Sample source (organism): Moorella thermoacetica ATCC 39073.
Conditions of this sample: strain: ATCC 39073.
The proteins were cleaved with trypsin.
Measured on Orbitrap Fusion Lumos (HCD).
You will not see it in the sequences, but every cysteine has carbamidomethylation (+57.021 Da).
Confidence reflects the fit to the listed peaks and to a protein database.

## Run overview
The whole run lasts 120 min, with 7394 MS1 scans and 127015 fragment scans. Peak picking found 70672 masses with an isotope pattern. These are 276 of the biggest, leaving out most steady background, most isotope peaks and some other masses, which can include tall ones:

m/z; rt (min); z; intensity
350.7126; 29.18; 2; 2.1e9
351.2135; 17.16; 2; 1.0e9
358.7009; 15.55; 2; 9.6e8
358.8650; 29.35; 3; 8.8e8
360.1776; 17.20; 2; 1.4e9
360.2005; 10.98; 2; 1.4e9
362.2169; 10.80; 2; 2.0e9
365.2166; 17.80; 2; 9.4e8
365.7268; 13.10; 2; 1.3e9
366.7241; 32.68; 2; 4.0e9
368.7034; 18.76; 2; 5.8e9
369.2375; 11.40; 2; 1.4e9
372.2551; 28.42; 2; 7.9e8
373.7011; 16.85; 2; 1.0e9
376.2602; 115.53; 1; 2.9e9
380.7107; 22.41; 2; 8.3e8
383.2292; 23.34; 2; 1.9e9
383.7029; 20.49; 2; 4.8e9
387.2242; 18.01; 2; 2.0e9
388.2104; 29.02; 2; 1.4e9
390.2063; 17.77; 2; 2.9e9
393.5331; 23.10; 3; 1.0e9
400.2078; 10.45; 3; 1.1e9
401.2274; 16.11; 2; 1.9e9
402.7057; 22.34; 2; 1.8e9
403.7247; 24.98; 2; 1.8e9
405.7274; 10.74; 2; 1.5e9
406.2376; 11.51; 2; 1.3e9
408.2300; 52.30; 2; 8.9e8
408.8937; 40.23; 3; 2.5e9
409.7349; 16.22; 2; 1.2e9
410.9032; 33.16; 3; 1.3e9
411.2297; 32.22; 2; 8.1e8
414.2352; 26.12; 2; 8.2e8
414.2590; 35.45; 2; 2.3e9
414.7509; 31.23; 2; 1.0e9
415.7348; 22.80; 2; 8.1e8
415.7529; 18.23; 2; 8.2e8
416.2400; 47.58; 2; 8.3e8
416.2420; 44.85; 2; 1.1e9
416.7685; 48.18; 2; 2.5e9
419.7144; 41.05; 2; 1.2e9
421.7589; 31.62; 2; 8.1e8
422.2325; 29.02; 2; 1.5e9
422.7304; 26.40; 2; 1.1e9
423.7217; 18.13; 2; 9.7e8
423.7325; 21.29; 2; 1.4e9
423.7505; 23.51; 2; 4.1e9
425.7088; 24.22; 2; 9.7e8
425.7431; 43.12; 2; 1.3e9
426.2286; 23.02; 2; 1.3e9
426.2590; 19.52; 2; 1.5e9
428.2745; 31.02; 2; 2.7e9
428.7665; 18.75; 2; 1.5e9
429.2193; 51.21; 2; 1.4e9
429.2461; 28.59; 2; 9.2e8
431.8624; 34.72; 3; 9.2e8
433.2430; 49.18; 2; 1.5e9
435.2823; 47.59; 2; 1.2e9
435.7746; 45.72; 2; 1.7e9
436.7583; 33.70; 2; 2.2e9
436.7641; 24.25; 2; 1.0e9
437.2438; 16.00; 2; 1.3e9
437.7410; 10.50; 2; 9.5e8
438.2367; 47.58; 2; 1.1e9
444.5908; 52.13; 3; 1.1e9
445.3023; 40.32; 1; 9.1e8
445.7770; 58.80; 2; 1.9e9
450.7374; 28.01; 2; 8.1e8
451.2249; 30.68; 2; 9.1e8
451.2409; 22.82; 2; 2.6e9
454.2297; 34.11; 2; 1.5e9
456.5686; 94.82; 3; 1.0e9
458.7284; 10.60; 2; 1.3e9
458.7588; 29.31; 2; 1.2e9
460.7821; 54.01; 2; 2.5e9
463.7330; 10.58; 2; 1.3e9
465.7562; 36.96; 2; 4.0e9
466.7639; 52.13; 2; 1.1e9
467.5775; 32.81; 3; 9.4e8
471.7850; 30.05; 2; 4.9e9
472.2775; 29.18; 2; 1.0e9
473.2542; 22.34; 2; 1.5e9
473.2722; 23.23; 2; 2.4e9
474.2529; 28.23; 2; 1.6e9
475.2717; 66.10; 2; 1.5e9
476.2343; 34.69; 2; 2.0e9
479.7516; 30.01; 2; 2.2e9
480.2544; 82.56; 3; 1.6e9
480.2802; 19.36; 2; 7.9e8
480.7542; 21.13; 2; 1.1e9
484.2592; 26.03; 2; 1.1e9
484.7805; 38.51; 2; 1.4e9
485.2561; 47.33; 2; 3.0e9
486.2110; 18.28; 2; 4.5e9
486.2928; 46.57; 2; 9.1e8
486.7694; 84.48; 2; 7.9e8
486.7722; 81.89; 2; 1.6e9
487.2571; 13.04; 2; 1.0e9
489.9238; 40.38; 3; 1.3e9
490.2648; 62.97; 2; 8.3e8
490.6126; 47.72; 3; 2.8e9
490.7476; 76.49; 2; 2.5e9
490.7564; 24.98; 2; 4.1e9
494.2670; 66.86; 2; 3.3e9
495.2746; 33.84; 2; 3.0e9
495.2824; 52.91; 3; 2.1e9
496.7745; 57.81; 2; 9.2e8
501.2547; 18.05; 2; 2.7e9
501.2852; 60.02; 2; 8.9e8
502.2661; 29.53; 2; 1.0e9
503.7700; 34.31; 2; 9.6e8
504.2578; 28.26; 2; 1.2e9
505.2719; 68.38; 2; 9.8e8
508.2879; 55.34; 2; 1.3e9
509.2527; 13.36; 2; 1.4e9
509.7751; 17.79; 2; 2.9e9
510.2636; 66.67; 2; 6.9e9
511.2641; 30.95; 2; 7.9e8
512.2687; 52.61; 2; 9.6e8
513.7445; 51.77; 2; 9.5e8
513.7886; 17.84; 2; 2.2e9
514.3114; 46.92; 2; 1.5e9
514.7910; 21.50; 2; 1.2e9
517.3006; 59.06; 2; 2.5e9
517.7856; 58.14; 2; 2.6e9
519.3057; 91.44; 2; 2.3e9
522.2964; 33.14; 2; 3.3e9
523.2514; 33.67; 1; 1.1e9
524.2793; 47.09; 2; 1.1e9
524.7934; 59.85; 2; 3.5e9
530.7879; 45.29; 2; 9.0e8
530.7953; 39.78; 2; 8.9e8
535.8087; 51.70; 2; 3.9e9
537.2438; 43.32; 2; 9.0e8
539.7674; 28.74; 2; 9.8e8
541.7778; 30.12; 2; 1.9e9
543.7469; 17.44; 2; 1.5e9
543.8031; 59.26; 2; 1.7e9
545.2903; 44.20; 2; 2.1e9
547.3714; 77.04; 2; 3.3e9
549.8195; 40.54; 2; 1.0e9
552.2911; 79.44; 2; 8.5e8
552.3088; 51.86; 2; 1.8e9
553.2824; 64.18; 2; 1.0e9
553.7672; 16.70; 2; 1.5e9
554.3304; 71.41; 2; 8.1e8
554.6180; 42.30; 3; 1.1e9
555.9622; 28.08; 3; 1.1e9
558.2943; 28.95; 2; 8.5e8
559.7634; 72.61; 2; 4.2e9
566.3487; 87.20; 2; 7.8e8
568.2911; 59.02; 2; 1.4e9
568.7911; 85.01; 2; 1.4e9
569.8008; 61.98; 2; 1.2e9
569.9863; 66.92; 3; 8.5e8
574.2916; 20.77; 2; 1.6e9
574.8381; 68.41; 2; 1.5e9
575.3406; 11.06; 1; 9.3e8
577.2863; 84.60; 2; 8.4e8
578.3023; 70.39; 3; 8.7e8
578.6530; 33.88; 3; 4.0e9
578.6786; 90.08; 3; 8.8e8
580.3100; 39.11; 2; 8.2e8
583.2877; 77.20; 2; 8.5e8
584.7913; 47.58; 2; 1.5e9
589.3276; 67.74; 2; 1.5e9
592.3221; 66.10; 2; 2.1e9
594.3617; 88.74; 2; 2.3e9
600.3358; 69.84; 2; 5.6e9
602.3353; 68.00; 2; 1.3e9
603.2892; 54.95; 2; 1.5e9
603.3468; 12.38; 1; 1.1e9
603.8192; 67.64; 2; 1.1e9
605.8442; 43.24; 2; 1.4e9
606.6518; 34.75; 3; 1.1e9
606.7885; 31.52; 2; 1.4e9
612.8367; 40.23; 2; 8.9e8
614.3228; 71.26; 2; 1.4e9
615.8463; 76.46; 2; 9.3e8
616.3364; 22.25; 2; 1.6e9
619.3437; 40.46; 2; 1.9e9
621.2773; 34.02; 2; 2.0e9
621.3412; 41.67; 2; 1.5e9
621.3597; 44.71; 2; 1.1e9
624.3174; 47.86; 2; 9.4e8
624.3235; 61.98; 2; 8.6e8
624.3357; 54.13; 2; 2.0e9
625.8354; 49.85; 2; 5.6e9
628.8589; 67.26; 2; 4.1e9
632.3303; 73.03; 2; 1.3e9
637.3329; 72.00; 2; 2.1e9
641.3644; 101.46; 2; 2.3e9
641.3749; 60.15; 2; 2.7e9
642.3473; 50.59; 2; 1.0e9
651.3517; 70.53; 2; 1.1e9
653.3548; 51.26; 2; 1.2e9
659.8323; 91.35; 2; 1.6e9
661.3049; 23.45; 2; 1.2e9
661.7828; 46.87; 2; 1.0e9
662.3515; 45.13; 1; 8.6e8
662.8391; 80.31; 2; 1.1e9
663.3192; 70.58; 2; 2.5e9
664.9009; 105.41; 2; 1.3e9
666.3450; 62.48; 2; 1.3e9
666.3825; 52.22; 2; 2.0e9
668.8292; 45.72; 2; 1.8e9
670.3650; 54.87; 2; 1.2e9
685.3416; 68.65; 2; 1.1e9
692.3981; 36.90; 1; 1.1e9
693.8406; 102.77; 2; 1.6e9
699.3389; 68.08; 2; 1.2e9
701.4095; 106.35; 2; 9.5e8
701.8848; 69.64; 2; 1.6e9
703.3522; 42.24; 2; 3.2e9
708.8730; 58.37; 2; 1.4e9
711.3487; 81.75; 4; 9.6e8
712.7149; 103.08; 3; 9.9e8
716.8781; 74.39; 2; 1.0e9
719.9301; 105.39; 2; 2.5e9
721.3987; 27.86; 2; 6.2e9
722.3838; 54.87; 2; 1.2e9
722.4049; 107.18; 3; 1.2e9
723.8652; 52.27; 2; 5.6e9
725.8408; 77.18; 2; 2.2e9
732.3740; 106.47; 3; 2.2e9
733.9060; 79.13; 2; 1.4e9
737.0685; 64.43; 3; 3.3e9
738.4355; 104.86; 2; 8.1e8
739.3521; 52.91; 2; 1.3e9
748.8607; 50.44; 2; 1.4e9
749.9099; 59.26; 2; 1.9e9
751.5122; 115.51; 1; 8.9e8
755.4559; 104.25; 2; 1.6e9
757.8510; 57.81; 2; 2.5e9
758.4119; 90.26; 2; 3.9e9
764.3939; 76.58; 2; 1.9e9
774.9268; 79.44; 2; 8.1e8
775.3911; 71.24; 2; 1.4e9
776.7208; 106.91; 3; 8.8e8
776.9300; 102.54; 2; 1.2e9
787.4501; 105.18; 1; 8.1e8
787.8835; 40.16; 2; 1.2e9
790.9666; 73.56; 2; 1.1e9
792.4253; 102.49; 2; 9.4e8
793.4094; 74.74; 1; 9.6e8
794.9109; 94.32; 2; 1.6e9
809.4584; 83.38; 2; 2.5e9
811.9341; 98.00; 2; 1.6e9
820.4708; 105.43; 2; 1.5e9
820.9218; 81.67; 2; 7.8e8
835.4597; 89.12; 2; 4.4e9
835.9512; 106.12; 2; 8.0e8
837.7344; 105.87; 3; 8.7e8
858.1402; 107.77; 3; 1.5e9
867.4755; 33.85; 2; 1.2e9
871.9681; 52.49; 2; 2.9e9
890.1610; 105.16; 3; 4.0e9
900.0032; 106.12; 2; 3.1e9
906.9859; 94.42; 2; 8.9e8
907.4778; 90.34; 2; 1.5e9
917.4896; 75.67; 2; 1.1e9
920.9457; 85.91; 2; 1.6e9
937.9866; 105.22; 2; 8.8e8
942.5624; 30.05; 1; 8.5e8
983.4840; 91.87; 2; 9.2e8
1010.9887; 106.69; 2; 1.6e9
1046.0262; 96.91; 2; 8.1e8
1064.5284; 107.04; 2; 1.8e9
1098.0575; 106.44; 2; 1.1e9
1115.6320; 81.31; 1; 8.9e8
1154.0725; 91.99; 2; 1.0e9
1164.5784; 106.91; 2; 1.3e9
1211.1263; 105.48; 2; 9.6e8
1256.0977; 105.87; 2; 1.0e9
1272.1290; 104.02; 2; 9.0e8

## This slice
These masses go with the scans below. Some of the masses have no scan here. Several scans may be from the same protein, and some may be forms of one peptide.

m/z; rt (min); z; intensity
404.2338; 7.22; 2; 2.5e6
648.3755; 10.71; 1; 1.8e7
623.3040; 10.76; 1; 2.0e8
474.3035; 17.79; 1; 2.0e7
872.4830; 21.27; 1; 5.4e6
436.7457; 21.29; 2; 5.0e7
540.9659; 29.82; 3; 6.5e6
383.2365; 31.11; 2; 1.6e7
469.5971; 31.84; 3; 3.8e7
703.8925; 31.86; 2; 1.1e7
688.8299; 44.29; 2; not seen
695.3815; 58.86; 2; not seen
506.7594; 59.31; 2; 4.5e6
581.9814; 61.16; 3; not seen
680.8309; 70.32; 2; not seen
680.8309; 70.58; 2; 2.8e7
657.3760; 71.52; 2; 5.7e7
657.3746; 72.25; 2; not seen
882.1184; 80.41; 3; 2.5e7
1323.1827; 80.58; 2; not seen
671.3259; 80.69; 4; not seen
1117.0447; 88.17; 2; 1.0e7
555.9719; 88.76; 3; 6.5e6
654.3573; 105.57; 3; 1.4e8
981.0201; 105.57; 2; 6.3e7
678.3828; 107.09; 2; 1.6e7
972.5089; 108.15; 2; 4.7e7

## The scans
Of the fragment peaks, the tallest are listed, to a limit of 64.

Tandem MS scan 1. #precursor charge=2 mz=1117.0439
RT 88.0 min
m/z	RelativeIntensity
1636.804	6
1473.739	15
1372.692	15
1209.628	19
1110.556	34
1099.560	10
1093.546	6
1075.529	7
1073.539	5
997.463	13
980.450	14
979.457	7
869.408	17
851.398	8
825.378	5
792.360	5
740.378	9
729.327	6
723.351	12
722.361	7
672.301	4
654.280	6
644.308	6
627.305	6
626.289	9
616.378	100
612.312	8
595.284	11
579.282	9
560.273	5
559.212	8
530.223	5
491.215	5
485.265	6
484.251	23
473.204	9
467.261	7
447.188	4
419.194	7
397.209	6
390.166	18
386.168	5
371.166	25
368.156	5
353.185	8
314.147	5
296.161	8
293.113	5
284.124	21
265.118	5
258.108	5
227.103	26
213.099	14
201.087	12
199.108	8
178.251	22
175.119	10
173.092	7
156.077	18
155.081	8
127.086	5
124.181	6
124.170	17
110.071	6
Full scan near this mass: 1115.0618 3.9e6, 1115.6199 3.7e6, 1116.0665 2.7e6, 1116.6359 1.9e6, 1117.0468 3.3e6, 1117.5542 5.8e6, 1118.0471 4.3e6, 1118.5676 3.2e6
Best candidate: EALGPEYTYVLQEQQLGTGH, almost certain, 99%
From: Bifunctional protein GlmU (glmU, Q2RMC5)
Identified fragments: 156.077 y1; 213.099 y2; 314.147 y3; 371.166 y4; 484.251 y5; 612.312 y6; 740.378 y7; 869.408 y8; 997.463 y9; 1110.556 y10; 1209.628 y11; 1372.692 y12; 1473.739 y13; 1636.804 y14; 201.087 b2; 595.284 y6-NH3; 722.361 y7-H2O; 723.351 y7-NH3; 851.398 y8-H2O; 979.457 y9-H2O; 980.450 y9-NH3; 1093.546 y10-NH3; 296.161 b3-H2O; 353.185 b4-H2O; 579.282 b6-H2O; 173.092 a2; 127.086 internal GP-CO; 155.081 internal GP; 199.108 internal PE-CO; 227.103 internal PE; 258.108 internal QE; 265.118 internal YT; 284.124 internal GPE; 293.113 internal EY; 368.156 internal QEQ-H2O; 386.168 internal QEQ; 390.166 internal PEY; 397.209 internal LGPE; 447.188 internal GPEY; 491.215 internal PEYT; 654.280 internal PEYTY; 110.071 H immonium

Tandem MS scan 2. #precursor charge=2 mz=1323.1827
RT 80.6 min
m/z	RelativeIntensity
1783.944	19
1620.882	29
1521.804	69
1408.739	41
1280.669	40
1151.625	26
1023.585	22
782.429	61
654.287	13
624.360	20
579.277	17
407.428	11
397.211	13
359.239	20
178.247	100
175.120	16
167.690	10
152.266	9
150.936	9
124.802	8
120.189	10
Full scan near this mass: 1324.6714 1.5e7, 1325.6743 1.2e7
Best candidate: EALGPEYTYVLQEQQLGTGHALAR at M+1, highly likely, 90%
From: Bifunctional protein GlmU (glmU, Q2RMC5)
Identified fragments: 175.120 y1; 359.239 y3; 624.360 y6; 782.429 y8; 1023.585 y10; 1151.625 y11; 1280.669 y12; 1408.739 y13; 1521.804 y14; 1620.882 y15; 1783.944 y16; 579.277 b6-H2O; 397.211 internal LGPE

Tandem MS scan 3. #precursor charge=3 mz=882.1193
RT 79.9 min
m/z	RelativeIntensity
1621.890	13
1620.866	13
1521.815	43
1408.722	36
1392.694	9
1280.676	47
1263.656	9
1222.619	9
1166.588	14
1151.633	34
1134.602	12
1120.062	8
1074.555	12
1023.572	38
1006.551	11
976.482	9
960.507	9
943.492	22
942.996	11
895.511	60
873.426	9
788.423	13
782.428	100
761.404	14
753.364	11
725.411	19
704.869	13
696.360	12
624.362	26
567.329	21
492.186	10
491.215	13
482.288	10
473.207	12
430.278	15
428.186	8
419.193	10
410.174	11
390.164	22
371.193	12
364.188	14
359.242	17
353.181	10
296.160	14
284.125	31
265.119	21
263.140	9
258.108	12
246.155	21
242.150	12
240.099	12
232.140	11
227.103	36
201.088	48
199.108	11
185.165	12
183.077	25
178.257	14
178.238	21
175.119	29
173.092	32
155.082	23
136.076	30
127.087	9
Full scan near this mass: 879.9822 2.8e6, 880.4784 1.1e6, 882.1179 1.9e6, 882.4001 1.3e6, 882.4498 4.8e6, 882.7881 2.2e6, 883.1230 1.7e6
Relative to scan 1, this peptide measures about 411.26 Da heavier. Recurring here: scan 1's b2. Moved by the same mass: that scan's y1 to 567.329 (y5 here), y2 to 624.362 (y6 here), y3 to 725.411 (y7 here), y4 to 782.428 (y8 here), y5 to 895.511 (y9 here).
Best candidate: EALGPEYTYVLQEQQLGTGHALAR, almost certain, 99%
From: Bifunctional protein GlmU (glmU, Q2RMC5)
Identified fragments: 175.119 y1; 246.155 y2; 359.242 y3; 430.278 y4; 567.329 y5; 624.362 y6; 725.411 y7; 782.428 y8; 895.511 y9; 1023.572 y10; 1151.633 y11; 1280.676 y12; 1408.722 y13; 704.869 y13^2; 1521.815 y14; 761.404 y14^2; 1620.866 y15; 942.996 y17^2; 1222.619 y22^2; 201.088 b2; 371.193 b4; 1006.551 y10-NH3; 1134.602 y11-NH3; 1263.656 y12-NH3; 696.360 y13-NH3^2; 183.077 b2-H2O; 296.160 b3-H2O; 353.181 b4-H2O; 173.092 a2; 127.087 internal GP-CO; 155.082 internal GP; 199.108 internal PE-CO; 227.103 internal PE; 240.099 internal QE-H2O; 242.150 internal LQ; 258.108 internal QE; 263.140 internal YV; 265.119 internal YT; 284.125 internal GPE; 364.188 internal TYV; 390.164 internal PEY; 410.174 internal YTY-H2O; 428.186 internal YTY; 491.215 internal PEYT; 136.076 Y immonium; 943.492 y17^2 iso1

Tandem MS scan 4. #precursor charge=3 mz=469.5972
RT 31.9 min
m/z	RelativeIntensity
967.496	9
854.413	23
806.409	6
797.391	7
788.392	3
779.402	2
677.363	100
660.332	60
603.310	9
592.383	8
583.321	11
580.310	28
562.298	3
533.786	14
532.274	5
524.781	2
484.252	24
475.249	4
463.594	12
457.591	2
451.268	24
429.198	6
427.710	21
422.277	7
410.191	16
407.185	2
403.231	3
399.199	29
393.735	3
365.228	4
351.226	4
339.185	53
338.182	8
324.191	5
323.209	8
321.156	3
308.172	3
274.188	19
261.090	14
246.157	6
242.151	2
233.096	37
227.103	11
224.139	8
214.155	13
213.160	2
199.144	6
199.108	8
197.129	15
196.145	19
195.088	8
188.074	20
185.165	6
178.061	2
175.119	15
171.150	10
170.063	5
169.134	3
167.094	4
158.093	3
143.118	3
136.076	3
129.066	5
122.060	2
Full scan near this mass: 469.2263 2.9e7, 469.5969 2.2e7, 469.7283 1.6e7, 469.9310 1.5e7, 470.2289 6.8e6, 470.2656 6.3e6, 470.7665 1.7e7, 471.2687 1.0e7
Best candidate: QIVVIGHGAEEVR, almost certain, 99%
From: Bifunctional protein GlmU (glmU, Q2RMC5)
Identified fragments: 175.119 y1; 274.188 y2; 403.231 y3; 532.274 y4; 603.310 y5; 660.332 y6; 797.391 y7; 399.199 y7^2; 854.413 y8; 427.710 y8^2; 967.496 y9; 484.252 y9^2; 533.786 y10^2; 583.321 y11^2; 242.151 b2; 158.093 y1-NH3; 475.249 y9-H2O^2; 524.781 y10-H2O^2; 224.139 b2-H2O; 323.209 b3-H2O; 324.191 b3-NH3; 422.277 b4-H2O; 592.383 b6-H2O; 365.228 b7-H2O^2; 393.735 b8-H2O^2; 214.155 a2; 463.594 prec-H2O^3; 129.066 internal GA; 167.094 internal GH-CO; 171.150 internal VV-CO; 185.165 internal IV-CO; 195.088 internal GH; 199.144 internal VV; 213.160 internal IV; 308.172 internal IGH; 429.198 internal AEEV
Probably mixed in: MEPEIYR (2+, m/z 469.23): 261.090 b2; 338.182 y2; 451.268 y3; 580.310 y4; 677.363 y5; 806.409 y6

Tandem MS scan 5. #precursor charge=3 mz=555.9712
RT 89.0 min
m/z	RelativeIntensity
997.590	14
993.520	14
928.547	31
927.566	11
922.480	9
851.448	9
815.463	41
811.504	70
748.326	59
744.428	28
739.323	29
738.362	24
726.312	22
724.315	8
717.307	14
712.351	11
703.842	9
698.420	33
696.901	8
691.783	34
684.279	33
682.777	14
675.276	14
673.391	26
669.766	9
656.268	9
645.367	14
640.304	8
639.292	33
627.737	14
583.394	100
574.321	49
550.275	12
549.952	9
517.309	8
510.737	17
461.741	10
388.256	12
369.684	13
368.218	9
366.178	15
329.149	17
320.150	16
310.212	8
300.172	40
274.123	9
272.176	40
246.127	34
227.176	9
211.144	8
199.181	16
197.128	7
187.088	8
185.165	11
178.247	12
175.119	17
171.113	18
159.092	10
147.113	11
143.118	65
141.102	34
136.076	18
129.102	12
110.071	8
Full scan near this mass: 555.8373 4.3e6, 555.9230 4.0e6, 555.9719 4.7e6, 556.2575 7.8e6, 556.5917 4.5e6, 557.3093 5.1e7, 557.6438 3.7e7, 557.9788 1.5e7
Best candidate: CLVEHVLAAVGEAGIK, almost certain, 99%
From: Bifunctional protein GlmU (glmU, Q2RMC5)
Identified fragments: 147.113 y1; 388.256 y4; 574.321 y6; 673.391 y7; 744.428 y8; 815.463 y9; 928.547 y10; 696.901 y14^2; 274.123 b2; 639.292 b5; 320.150 b5^2; 738.362 b6; 369.684 b6^2; 851.448 b7; 922.480 b8; 461.741 b8^2; 993.520 b9; 129.102 y1-H2O; 246.127 a2; 366.178 internal VEH; 110.071 H immonium

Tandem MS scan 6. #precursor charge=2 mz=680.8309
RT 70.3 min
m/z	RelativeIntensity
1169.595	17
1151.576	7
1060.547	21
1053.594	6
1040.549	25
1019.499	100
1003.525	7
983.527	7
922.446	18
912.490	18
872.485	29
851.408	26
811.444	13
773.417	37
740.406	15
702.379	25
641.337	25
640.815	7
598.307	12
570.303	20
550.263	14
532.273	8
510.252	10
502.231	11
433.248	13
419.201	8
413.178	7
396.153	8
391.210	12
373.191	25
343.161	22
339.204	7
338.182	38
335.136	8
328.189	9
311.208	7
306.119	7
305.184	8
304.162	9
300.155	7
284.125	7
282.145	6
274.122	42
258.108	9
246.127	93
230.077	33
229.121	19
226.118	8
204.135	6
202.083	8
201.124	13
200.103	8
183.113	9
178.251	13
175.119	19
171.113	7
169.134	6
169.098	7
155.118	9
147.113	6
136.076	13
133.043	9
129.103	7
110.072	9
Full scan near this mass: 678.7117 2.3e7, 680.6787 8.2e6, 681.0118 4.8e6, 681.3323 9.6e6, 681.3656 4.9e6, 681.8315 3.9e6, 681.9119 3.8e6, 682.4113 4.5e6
Best candidate: DGQGMVAGIVEER, highly likely, 90%
From: Bifunctional protein GlmU (glmU, Q2RMC5)
Identified fragments: 175.119 y1; 304.162 y2; 532.273 y4; 702.379 y6; 773.417 y7; 872.485 y8; 1003.525 y9; 1060.547 y10
Probably mixed in: CLVEVAAQEGATAVAHGATGK (3+, m/z 680.68): 147.113 y1; 204.135 y2; 274.122 b2; 305.184 y3; 373.191 b3; 502.231 b4; 570.303 y6; 641.337 y7; 740.406 y8; 811.444 y9; 912.490 y10; 983.527 y11; 1040.549 y12; 1169.595 y13

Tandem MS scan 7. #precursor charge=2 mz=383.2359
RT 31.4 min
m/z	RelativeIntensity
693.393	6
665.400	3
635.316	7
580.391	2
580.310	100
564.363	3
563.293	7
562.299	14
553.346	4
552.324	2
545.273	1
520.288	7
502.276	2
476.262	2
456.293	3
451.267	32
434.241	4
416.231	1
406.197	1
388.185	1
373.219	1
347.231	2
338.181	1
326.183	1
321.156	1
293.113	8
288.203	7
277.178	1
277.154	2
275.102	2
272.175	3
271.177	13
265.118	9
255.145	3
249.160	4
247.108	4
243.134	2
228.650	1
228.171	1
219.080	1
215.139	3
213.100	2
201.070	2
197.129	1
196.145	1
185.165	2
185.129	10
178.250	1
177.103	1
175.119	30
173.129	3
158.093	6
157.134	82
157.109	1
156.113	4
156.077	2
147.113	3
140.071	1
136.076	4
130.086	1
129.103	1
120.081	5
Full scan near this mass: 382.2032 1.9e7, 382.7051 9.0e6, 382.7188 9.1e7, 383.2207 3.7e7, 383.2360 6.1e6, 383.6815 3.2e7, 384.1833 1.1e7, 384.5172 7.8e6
Best candidate: unknown

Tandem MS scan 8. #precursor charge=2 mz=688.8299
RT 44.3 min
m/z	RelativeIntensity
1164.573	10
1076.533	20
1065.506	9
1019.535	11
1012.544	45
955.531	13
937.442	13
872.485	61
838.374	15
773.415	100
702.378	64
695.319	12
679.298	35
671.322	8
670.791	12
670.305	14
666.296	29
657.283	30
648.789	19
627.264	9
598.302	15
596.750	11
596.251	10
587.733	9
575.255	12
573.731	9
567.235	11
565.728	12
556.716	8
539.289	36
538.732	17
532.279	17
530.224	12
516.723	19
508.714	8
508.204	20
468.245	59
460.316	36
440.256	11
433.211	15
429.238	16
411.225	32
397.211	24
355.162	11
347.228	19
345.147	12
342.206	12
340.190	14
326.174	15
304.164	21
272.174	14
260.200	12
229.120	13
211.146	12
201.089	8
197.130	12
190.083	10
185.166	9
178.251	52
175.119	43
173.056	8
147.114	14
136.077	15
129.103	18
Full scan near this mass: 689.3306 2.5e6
Against scan 6, this peptide measures about 16.00 Da heavier. Recurring here: that scan's y1, y2, y4, y6, y7 and y8. Moved by the same mass: scan 6's y9 to 1019.535, y10 to 1076.533.
Best candidate: DGQGM(+15.99)VAGIVEER, almost certain, 99%
From: Bifunctional protein GlmU (glmU, Q2RMC5)
Identified fragments: 175.119 y1; 304.164 y2; 433.211 y3; 532.279 y4; 702.378 y6; 773.415 y7; 872.485 y8; 1019.535 y9; 1076.533 y10; 173.056 b2; 955.531 y9-CH4SO; 1012.544 y10-CH4SO; 342.206 internal IVE

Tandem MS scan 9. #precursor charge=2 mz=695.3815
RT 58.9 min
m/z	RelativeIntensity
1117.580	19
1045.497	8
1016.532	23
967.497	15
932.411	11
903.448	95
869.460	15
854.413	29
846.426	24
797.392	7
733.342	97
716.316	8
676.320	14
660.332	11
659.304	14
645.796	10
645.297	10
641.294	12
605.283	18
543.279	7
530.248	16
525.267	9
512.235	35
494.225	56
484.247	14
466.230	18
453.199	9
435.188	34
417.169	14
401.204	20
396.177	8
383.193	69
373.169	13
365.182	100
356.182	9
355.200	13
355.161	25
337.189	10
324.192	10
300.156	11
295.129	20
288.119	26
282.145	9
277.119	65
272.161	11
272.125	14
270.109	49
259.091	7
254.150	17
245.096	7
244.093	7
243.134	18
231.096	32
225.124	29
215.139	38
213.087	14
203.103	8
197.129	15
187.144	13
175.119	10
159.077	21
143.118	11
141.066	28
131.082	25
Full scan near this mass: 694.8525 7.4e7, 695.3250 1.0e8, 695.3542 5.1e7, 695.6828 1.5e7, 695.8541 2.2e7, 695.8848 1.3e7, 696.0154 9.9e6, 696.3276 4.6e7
Compared with scan 4, this peptide measures about 17.02 Da lighter. The peaks in common include that scan's y1, y6, y7, y8 and y9. Shifted by that mass: that scan's b2 to 225.124.
Best candidate: (-17.03)-QIVVIGHGAEEVR, highly likely, 90%
From: Bifunctional protein GlmU (glmU, Q2RMC5)
Identified fragments: 175.119 y1; 660.332 y6; 797.392 y7; 854.413 y8; 967.497 y9; 225.124 b2; 324.192 b3; 197.129 a2
Probably mixed in: DGVTLGIGAGQMNR (2+, m/z 694.85): 272.125 b3; 543.279 b6; 605.283 y5; 676.320 y6; 733.342 y7; 846.426 y8; 903.448 y9; 1016.532 y10; 1117.580 y11

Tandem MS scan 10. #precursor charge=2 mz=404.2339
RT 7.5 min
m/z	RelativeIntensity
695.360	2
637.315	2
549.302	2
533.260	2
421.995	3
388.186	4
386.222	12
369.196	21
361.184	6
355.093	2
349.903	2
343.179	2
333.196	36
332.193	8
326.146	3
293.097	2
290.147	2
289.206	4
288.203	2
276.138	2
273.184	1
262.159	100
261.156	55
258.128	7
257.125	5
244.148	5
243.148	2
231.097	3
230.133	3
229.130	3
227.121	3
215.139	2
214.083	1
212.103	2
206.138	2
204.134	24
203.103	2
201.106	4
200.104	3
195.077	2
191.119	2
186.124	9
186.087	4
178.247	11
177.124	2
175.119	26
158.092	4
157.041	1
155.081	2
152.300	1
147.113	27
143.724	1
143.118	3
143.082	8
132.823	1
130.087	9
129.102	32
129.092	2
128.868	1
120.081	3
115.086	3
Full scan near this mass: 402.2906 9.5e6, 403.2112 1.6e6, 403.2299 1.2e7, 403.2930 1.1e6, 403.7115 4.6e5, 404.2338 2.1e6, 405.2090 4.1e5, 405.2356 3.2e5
Best candidate: no confident match

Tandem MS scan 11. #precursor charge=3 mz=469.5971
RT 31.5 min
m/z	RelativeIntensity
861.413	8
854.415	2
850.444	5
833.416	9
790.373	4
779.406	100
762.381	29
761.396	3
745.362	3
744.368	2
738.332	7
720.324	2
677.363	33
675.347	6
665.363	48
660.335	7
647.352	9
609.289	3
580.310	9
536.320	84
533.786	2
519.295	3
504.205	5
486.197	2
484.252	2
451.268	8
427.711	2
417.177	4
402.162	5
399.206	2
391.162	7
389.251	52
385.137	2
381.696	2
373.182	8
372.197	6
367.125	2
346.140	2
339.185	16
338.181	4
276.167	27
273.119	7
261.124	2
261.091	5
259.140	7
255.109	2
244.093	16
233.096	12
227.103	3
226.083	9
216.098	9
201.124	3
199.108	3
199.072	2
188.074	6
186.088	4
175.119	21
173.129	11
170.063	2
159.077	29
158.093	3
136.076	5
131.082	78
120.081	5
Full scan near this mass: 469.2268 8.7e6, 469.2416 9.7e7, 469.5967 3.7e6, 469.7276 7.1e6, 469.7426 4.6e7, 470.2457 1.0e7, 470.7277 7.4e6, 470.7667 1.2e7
Same precursor as scan 4 and at about the same time. Shared peaks include scan 4's y1, y6, y8, y8^2, y9^2 and y10^2.
Best candidate: QIVVIGHGAEEVR, highly likely, 90%
From: Bifunctional protein GlmU (glmU, Q2RMC5)
Identified fragments: 175.119 y1; 660.335 y6; 854.415 y8; 427.711 y8^2; 484.252 y9^2; 533.786 y10^2; 158.093 y1-NH3

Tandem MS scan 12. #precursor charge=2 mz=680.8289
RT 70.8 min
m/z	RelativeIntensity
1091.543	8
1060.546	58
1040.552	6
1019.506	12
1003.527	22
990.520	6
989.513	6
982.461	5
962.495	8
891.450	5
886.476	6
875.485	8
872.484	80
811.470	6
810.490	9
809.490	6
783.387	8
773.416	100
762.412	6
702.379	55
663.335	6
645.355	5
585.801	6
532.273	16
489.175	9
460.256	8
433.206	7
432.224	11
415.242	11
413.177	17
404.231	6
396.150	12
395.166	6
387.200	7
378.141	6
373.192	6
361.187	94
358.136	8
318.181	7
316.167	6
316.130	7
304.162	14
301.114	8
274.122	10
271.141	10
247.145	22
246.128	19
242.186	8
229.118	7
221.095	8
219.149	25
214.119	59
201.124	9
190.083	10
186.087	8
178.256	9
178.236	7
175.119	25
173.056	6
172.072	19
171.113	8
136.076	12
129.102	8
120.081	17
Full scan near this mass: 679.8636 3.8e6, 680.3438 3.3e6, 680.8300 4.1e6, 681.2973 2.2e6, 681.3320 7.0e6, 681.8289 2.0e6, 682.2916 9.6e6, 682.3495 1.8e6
The same precursor as scan 6. Shared peaks include scan 6's y1, y2, y4, y6, y7, y8, y9 and y10.
Best candidate: DGQGMVAGIVEER, almost certain, 99%
From: Bifunctional protein GlmU (glmU, Q2RMC5)
Identified fragments: 175.119 y1; 304.162 y2; 433.206 y3; 532.273 y4; 645.355 y5; 702.379 y6; 773.416 y7; 872.484 y8; 1003.527 y9; 1060.546 y10; 173.056 b2; 301.114 b3; 358.136 b4; 489.175 b5; 585.801 y11-H2O^2; 171.113 internal VA; 186.087 internal GQ; 201.124 internal VE-CO; 229.118 internal VE

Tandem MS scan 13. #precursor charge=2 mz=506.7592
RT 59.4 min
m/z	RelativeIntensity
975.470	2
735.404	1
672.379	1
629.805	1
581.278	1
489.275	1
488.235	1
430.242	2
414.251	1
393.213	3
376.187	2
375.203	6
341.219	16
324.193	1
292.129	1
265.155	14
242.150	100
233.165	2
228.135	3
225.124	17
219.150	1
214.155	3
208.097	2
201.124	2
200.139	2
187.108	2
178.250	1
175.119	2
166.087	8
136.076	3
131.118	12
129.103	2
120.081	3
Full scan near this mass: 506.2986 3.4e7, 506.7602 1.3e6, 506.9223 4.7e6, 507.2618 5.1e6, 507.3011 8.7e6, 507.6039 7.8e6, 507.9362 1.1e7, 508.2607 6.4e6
Best candidate: YNFAELAGK, about even, 60%; or other, about even, 40%
From: Transcriptional regulator, BadM/Rrf2 family (Moth_2094, Q2RGQ3), if the peptide is right
Identified fragments: 735.404 y7; 129.103 y1-H2O; 187.108 y2-NH3; 120.081 F immonium; 136.076 Y immonium

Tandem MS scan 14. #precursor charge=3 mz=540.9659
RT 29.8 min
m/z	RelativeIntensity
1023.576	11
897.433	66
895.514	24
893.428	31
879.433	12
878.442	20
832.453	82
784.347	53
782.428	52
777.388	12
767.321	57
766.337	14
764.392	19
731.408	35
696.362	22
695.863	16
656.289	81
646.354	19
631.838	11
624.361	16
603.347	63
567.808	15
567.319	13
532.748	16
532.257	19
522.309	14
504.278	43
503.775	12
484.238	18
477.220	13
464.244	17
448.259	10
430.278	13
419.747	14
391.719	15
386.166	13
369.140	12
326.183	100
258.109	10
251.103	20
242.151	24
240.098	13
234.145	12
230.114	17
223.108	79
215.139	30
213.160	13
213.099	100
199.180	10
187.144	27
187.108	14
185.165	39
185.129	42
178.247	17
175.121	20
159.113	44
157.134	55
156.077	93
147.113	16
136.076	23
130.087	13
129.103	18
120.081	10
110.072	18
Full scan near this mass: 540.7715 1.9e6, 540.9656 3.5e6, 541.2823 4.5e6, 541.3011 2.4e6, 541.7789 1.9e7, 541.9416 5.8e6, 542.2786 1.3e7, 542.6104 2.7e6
Relative to scan 3, this peptide measures about 1023.46 Da lighter. Shared peaks include that scan's y1, y4, y6, y8, y9 and y10.
Best candidate: VLQEQQLGTGHALAR, almost certain, 99%
From: Bifunctional protein GlmU (glmU, Q2RMC5)
Identified fragments: 175.121 y1; 430.278 y4; 624.361 y6; 782.428 y8; 391.719 y8^2; 895.514 y9; 448.259 y9^2; 1023.576 y10; 213.160 b2; 631.838 b12^2; 503.775 y10-NH3^2; 567.319 y11-H2O^2; 567.808 y11-NH3^2; 695.863 y13-H2O^2; 696.362 y13-NH3^2; 185.165 a2; 110.072 H immonium

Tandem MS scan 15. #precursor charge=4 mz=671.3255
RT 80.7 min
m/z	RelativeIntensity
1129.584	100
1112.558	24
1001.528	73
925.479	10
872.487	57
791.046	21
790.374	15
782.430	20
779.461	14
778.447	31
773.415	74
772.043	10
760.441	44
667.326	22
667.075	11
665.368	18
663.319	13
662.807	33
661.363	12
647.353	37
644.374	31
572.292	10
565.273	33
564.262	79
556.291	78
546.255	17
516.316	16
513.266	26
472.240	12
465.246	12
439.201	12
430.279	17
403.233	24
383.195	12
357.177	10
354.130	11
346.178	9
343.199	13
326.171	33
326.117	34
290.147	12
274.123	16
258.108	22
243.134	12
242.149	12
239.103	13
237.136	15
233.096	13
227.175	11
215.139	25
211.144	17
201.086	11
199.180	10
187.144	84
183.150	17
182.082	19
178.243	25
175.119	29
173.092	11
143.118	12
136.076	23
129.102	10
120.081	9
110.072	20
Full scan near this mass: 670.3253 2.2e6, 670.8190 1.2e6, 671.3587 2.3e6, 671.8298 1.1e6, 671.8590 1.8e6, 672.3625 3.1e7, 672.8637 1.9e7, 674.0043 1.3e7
Best candidate: unknown

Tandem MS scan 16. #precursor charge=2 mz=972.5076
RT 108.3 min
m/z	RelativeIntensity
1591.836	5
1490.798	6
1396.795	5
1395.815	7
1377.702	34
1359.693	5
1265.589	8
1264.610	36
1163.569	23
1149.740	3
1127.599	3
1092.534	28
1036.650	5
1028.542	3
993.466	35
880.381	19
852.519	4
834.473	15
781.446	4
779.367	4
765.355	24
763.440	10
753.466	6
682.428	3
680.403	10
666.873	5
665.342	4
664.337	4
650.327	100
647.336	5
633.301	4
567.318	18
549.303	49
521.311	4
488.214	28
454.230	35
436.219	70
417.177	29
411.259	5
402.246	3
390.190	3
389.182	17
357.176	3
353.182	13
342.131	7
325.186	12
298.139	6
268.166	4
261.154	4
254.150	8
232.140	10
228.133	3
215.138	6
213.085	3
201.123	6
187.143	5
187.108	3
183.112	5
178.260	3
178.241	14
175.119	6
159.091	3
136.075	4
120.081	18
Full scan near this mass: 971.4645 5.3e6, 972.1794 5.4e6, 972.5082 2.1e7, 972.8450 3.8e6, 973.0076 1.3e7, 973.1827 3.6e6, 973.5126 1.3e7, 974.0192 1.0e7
Best candidate: (-17.03)-QAAVTILTAVLDDPTGYGR, almost certain, 99%
From: Bifunctional protein GlmU (glmU, Q2RMC5)
Identified fragments: 175.119 y1; 232.140 y2; 650.327 y6; 765.355 y7; 880.381 y8; 993.466 y9; 1092.534 y10; 1163.569 y11; 1264.610 y12; 1377.702 y13; 1490.798 y14; 1591.836 y15; 353.182 b4; 454.230 b5; 567.318 b6; 680.403 b7; 781.446 b8; 633.301 y6-NH3; 1359.693 y13-H2O; 436.219 b5-H2O; 549.303 b6-H2O; 763.440 b8-H2O; 834.473 b9-H2O; 325.186 a4; 183.112 internal VT-H2O; 187.143 internal TI-CO; 201.123 internal VT; 213.085 internal DP; 215.138 internal TI; 136.075 Y immonium

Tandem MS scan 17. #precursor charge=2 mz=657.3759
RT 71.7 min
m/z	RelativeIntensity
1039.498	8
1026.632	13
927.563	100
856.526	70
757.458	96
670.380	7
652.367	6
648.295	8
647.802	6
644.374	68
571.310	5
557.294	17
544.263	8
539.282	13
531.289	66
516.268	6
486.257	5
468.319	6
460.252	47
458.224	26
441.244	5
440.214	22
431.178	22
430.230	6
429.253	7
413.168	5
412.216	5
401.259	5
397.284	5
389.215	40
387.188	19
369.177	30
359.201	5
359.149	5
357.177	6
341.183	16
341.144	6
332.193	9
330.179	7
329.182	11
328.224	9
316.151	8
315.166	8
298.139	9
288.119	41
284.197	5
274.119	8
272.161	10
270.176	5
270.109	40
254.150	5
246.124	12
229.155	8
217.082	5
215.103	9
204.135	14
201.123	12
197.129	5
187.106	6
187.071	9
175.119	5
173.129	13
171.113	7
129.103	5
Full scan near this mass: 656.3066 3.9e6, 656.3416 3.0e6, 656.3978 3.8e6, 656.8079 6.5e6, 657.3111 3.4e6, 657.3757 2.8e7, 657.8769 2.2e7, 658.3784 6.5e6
Best candidate: ADTVAVILAAGQGK, almost certain, 99%
From: Bifunctional protein GlmU (glmU, Q2RMC5)
Identified fragments: 204.135 y2; 332.193 y3; 389.215 y4; 460.252 y5; 531.289 y6; 644.374 y7; 757.458 y8; 856.526 y9; 927.563 y10; 1026.632 y11; 187.071 b2; 288.119 b3; 387.188 b4; 458.224 b5; 557.294 b6; 670.380 b7; 129.103 y1-H2O; 187.106 y2-NH3; 315.166 y3-NH3; 270.109 b3-H2O; 369.177 b4-H2O; 440.214 b5-H2O; 539.282 b6-H2O; 652.367 b7-H2O; 430.230 a5; 171.113 internal VA; 173.129 internal TV-CO; 201.123 internal TV; 217.082 internal DT; 254.150 internal TVA-H2O; 272.161 internal TVA; 284.197 internal AVI; 298.139 internal DTV-H2O; 316.151 internal DTV; 397.284 internal AVIL

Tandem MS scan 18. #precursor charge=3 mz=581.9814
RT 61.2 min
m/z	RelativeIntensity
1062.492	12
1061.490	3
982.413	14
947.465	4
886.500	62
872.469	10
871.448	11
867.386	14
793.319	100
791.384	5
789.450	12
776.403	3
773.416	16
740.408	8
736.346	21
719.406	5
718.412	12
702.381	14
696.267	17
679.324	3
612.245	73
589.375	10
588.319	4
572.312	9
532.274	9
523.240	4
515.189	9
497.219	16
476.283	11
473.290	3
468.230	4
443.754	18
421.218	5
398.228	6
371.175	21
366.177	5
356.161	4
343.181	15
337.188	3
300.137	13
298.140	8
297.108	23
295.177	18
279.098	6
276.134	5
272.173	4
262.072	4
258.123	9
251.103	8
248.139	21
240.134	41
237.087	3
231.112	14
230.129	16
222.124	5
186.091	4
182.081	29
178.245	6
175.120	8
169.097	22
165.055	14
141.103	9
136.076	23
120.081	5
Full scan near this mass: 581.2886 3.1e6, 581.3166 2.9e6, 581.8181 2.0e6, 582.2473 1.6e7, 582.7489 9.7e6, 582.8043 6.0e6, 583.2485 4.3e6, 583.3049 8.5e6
Best candidate: IIRDGQGMVAGIVEER at M+1, highly likely, 85%; or other, less likely, 15%
From: Bifunctional protein GlmU (glmU, Q2RMC5)
Identified fragments: 175.120 y1; 532.274 y4; 702.381 y6; 773.416 y7; 740.408 b7; 871.448 b8; 343.181 y6-NH3^2; 776.403 b15-NH3^2

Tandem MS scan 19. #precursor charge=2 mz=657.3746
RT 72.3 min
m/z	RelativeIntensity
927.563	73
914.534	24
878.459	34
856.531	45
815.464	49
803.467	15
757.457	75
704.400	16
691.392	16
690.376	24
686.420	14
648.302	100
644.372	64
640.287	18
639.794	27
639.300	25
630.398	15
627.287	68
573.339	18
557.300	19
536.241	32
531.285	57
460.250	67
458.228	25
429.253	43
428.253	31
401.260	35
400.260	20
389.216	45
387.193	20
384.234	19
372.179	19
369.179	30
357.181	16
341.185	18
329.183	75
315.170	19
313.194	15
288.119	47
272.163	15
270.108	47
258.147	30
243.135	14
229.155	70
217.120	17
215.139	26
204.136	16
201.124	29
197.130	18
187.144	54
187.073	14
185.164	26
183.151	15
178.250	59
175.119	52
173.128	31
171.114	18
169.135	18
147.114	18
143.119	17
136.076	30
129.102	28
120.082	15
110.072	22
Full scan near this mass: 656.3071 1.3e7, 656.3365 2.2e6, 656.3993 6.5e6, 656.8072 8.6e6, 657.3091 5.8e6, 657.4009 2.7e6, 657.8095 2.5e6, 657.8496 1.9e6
Same precursor as scan 17. Shared peaks include scan 17's y2, y4, y5, y6, y7, y8, y9 and y10.
Best candidate: ADTVAVILAAGQGK, almost certain, 99%
From: Bifunctional protein GlmU (glmU, Q2RMC5)
Identified fragments: 147.114 y1; 204.136 y2; 389.216 y4; 460.250 y5; 531.285 y6; 644.372 y7; 757.457 y8; 856.531 y9; 927.563 y10; 187.073 b2; 288.119 b3; 387.193 b4; 458.228 b5; 557.300 b6; 129.102 y1-H2O; 315.170 y3-NH3; 270.108 b3-H2O; 369.179 b4-H2O; 272.163 internal TVA

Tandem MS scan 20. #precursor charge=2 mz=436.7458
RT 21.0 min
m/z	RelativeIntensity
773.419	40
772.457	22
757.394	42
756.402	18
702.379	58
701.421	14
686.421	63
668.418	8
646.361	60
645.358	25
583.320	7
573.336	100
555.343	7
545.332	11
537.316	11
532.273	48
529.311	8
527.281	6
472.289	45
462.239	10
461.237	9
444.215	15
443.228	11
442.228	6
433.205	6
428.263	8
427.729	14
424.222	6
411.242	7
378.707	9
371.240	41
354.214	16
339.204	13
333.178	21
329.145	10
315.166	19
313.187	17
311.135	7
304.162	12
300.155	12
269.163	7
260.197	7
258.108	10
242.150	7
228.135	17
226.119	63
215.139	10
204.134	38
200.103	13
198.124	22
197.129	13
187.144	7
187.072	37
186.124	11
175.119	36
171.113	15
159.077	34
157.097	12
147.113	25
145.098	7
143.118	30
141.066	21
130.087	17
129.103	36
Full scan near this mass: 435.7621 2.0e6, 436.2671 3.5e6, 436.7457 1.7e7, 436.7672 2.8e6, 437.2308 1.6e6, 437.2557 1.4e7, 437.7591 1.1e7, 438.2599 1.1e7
Relative to scan 12, this peptide measures about 488.17 Da lighter. The peaks in common include scan 12's y1, y2, y3, y4, y5, y6 and y7.
Best candidate: VAGIVEER, almost certain, 99%
From: Bifunctional protein GlmU (glmU, Q2RMC5)
Identified fragments: 175.119 y1; 304.162 y2; 433.205 y3; 532.273 y4; 645.358 y5; 702.379 y6; 773.419 y7; 171.113 b2; 228.135 b3; 143.118 a2; 242.150 internal AGI

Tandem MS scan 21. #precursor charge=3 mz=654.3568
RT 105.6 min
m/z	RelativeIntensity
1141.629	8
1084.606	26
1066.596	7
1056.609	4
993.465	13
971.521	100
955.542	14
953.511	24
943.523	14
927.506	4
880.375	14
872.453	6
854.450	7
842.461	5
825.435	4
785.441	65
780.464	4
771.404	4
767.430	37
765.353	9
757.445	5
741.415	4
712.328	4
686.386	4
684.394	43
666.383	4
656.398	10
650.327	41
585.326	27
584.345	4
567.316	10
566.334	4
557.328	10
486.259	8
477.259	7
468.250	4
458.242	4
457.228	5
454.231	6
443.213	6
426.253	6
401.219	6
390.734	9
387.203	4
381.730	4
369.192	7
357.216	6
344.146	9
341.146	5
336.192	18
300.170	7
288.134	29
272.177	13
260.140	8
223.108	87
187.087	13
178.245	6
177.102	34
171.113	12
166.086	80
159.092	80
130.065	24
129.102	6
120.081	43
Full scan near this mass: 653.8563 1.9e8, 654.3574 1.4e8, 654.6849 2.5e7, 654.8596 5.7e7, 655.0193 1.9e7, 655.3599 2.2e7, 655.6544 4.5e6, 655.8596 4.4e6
Against scan 16, the neutral mass is about 17.05 Da heavier. The peaks in common include that scan's y6, y7, y8 and y9.
Best candidate: QAAVTILTAVLDDPTGYGR, highly likely, 85%; or other, less likely, 15%
From: Bifunctional protein GlmU (glmU, Q2RMC5)
Identified fragments: 650.327 y6; 765.353 y7; 880.375 y8; 993.465 y9; 584.345 b6; 454.231 b5-NH3; 566.334 b6-H2O; 567.316 b6-NH3; 780.464 b8-H2O

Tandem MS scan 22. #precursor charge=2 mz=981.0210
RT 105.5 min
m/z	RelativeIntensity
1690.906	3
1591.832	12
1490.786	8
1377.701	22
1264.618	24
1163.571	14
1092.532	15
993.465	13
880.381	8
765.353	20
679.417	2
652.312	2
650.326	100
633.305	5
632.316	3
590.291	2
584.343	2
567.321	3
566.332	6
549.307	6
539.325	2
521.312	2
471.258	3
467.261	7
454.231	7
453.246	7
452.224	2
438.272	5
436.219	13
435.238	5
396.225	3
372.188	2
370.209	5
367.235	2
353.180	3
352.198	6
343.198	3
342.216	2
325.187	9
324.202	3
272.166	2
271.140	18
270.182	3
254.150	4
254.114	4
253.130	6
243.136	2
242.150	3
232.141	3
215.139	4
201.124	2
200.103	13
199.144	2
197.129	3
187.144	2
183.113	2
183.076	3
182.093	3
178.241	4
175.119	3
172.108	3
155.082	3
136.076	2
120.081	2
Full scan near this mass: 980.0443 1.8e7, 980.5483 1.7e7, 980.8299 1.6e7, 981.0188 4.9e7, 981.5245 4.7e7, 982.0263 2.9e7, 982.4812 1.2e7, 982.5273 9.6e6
Same neutral mass as scan 21, at another charge and at about the same time. Shared peaks include that scan's b6, y6, y7, y8 and y9.
Best candidate: QAAVTILTAVLDDPTGYGR, almost certain, 99%
From: Bifunctional protein GlmU (glmU, Q2RMC5)
Identified fragments: 175.119 y1; 232.141 y2; 452.224 y4; 650.326 y6; 765.353 y7; 880.381 y8; 993.465 y9; 1092.532 y10; 1163.571 y11; 1264.618 y12; 1377.701 y13; 1490.786 y14; 1591.832 y15; 1690.906 y16; 200.103 b2; 271.140 b3; 370.209 b4; 471.258 b5; 584.343 b6; 632.316 y6-H2O; 633.305 y6-NH3; 182.093 b2-H2O; 183.076 b2-NH3; 253.130 b3-H2O; 254.114 b3-NH3; 352.198 b4-H2O; 353.180 b4-NH3; 453.246 b5-H2O; 454.231 b5-NH3; 566.332 b6-H2O; 679.417 b7-H2O; 172.108 a2; 342.216 a4; 183.113 internal VT-H2O; 187.144 internal TI-CO; 197.129 internal TI-H2O; 201.124 internal VT; 215.139 internal TI; 242.150 internal AAV; 343.198 internal AAVT; 136.076 Y immonium

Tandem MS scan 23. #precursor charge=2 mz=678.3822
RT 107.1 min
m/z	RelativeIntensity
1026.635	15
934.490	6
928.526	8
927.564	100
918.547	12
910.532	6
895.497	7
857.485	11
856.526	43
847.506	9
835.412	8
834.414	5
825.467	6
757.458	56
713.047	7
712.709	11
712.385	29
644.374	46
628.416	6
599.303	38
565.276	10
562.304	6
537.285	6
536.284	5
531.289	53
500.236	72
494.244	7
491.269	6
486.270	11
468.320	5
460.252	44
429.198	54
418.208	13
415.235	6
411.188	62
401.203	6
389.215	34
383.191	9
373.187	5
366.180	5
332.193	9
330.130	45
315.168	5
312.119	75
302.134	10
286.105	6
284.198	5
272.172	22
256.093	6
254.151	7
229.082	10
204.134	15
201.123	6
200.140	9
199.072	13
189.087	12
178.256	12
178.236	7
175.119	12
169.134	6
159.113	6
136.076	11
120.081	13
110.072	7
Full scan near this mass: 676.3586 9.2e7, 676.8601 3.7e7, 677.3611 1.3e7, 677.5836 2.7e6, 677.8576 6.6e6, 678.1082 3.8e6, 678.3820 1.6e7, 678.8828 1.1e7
Relative to scan 17, this peptide measures about 42.01 Da heavier. The peaks in common include that scan's y4, y5, y6, y7, y8, y9, y10 and y11. Shifted by that mass: scan 17's b2 to 229.082, b3 to 330.130, b4 to 429.198, b5 to 500.236, b6 to 599.303.
Best candidate: (+42.01)-ADTVAVILAAGQGK, almost certain, 99%
From: Bifunctional protein GlmU (glmU, Q2RMC5)
Identified fragments: 204.134 y2; 332.193 y3; 389.215 y4; 460.252 y5; 531.289 y6; 644.374 y7; 757.458 y8; 856.526 y9; 927.564 y10; 1026.635 y11; 229.082 b2; 330.130 b3; 429.198 b4; 500.236 b5; 599.303 b6; 712.385 b7; 825.467 b8; 315.168 y3-NH3; 910.532 y10-NH3; 312.119 b3-H2O; 411.188 b4-H2O; 302.134 a3; 401.203 a4; 201.123 internal TV; 284.198 internal AVI

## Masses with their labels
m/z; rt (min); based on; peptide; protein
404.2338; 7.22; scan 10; not assigned; -
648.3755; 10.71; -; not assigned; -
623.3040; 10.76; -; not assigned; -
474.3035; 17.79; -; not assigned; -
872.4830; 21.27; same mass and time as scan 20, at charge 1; VAGIVEER; glmU
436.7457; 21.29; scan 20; VAGIVEER; glmU
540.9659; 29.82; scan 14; VLQEQQLGTGHALAR; glmU
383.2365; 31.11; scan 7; not assigned; -
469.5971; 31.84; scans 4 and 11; QIVVIGHGAEEVR; glmU
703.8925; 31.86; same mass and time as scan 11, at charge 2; QIVVIGHGAEEVR; glmU
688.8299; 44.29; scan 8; DGQGM(+15.99)VAGIVEER; glmU
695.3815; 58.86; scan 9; (-17.03)-QIVVIGHGAEEVR; glmU
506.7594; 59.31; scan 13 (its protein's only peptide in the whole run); YNFAELAGK (uncertain); Transcriptional regulator, BadM/Rrf2 family (Q2RGQ3), if the peptide is right (rests on one peptide)
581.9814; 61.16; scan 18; IIRDGQGMVAGIVEER at M+1; glmU
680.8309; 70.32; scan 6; DGQGMVAGIVEER; glmU
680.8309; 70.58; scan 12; DGQGMVAGIVEER; glmU
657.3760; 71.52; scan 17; ADTVAVILAAGQGK; glmU
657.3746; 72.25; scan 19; ADTVAVILAAGQGK; glmU
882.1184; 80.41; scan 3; EALGPEYTYVLQEQQLGTGHALAR; glmU
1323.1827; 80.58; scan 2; EALGPEYTYVLQEQQLGTGHALAR at M+1; glmU
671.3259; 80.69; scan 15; not assigned; -
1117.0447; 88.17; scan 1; EALGPEYTYVLQEQQLGTGH; glmU
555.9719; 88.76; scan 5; CLVEHVLAAVGEAGIK; glmU
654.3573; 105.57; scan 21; QAAVTILTAVLDDPTGYGR; glmU
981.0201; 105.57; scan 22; QAAVTILTAVLDDPTGYGR; glmU
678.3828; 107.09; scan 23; (+42.01)-ADTVAVILAAGQGK; glmU
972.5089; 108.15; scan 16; (-17.03)-QAAVTILTAVLDDPTGYGR; glmU

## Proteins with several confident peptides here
- Scans 1, 2, 3, 4, 5, 6, 8, 9, 11, 12, 14, 16, 17, 18, 19, 20, 21, 22 and 23: 10 peptides of Bifunctional protein GlmU (glmU, Q2RMC5). These scans cover residues 2-15, 32-47, 49-85 and 122-156 of its 460 residues.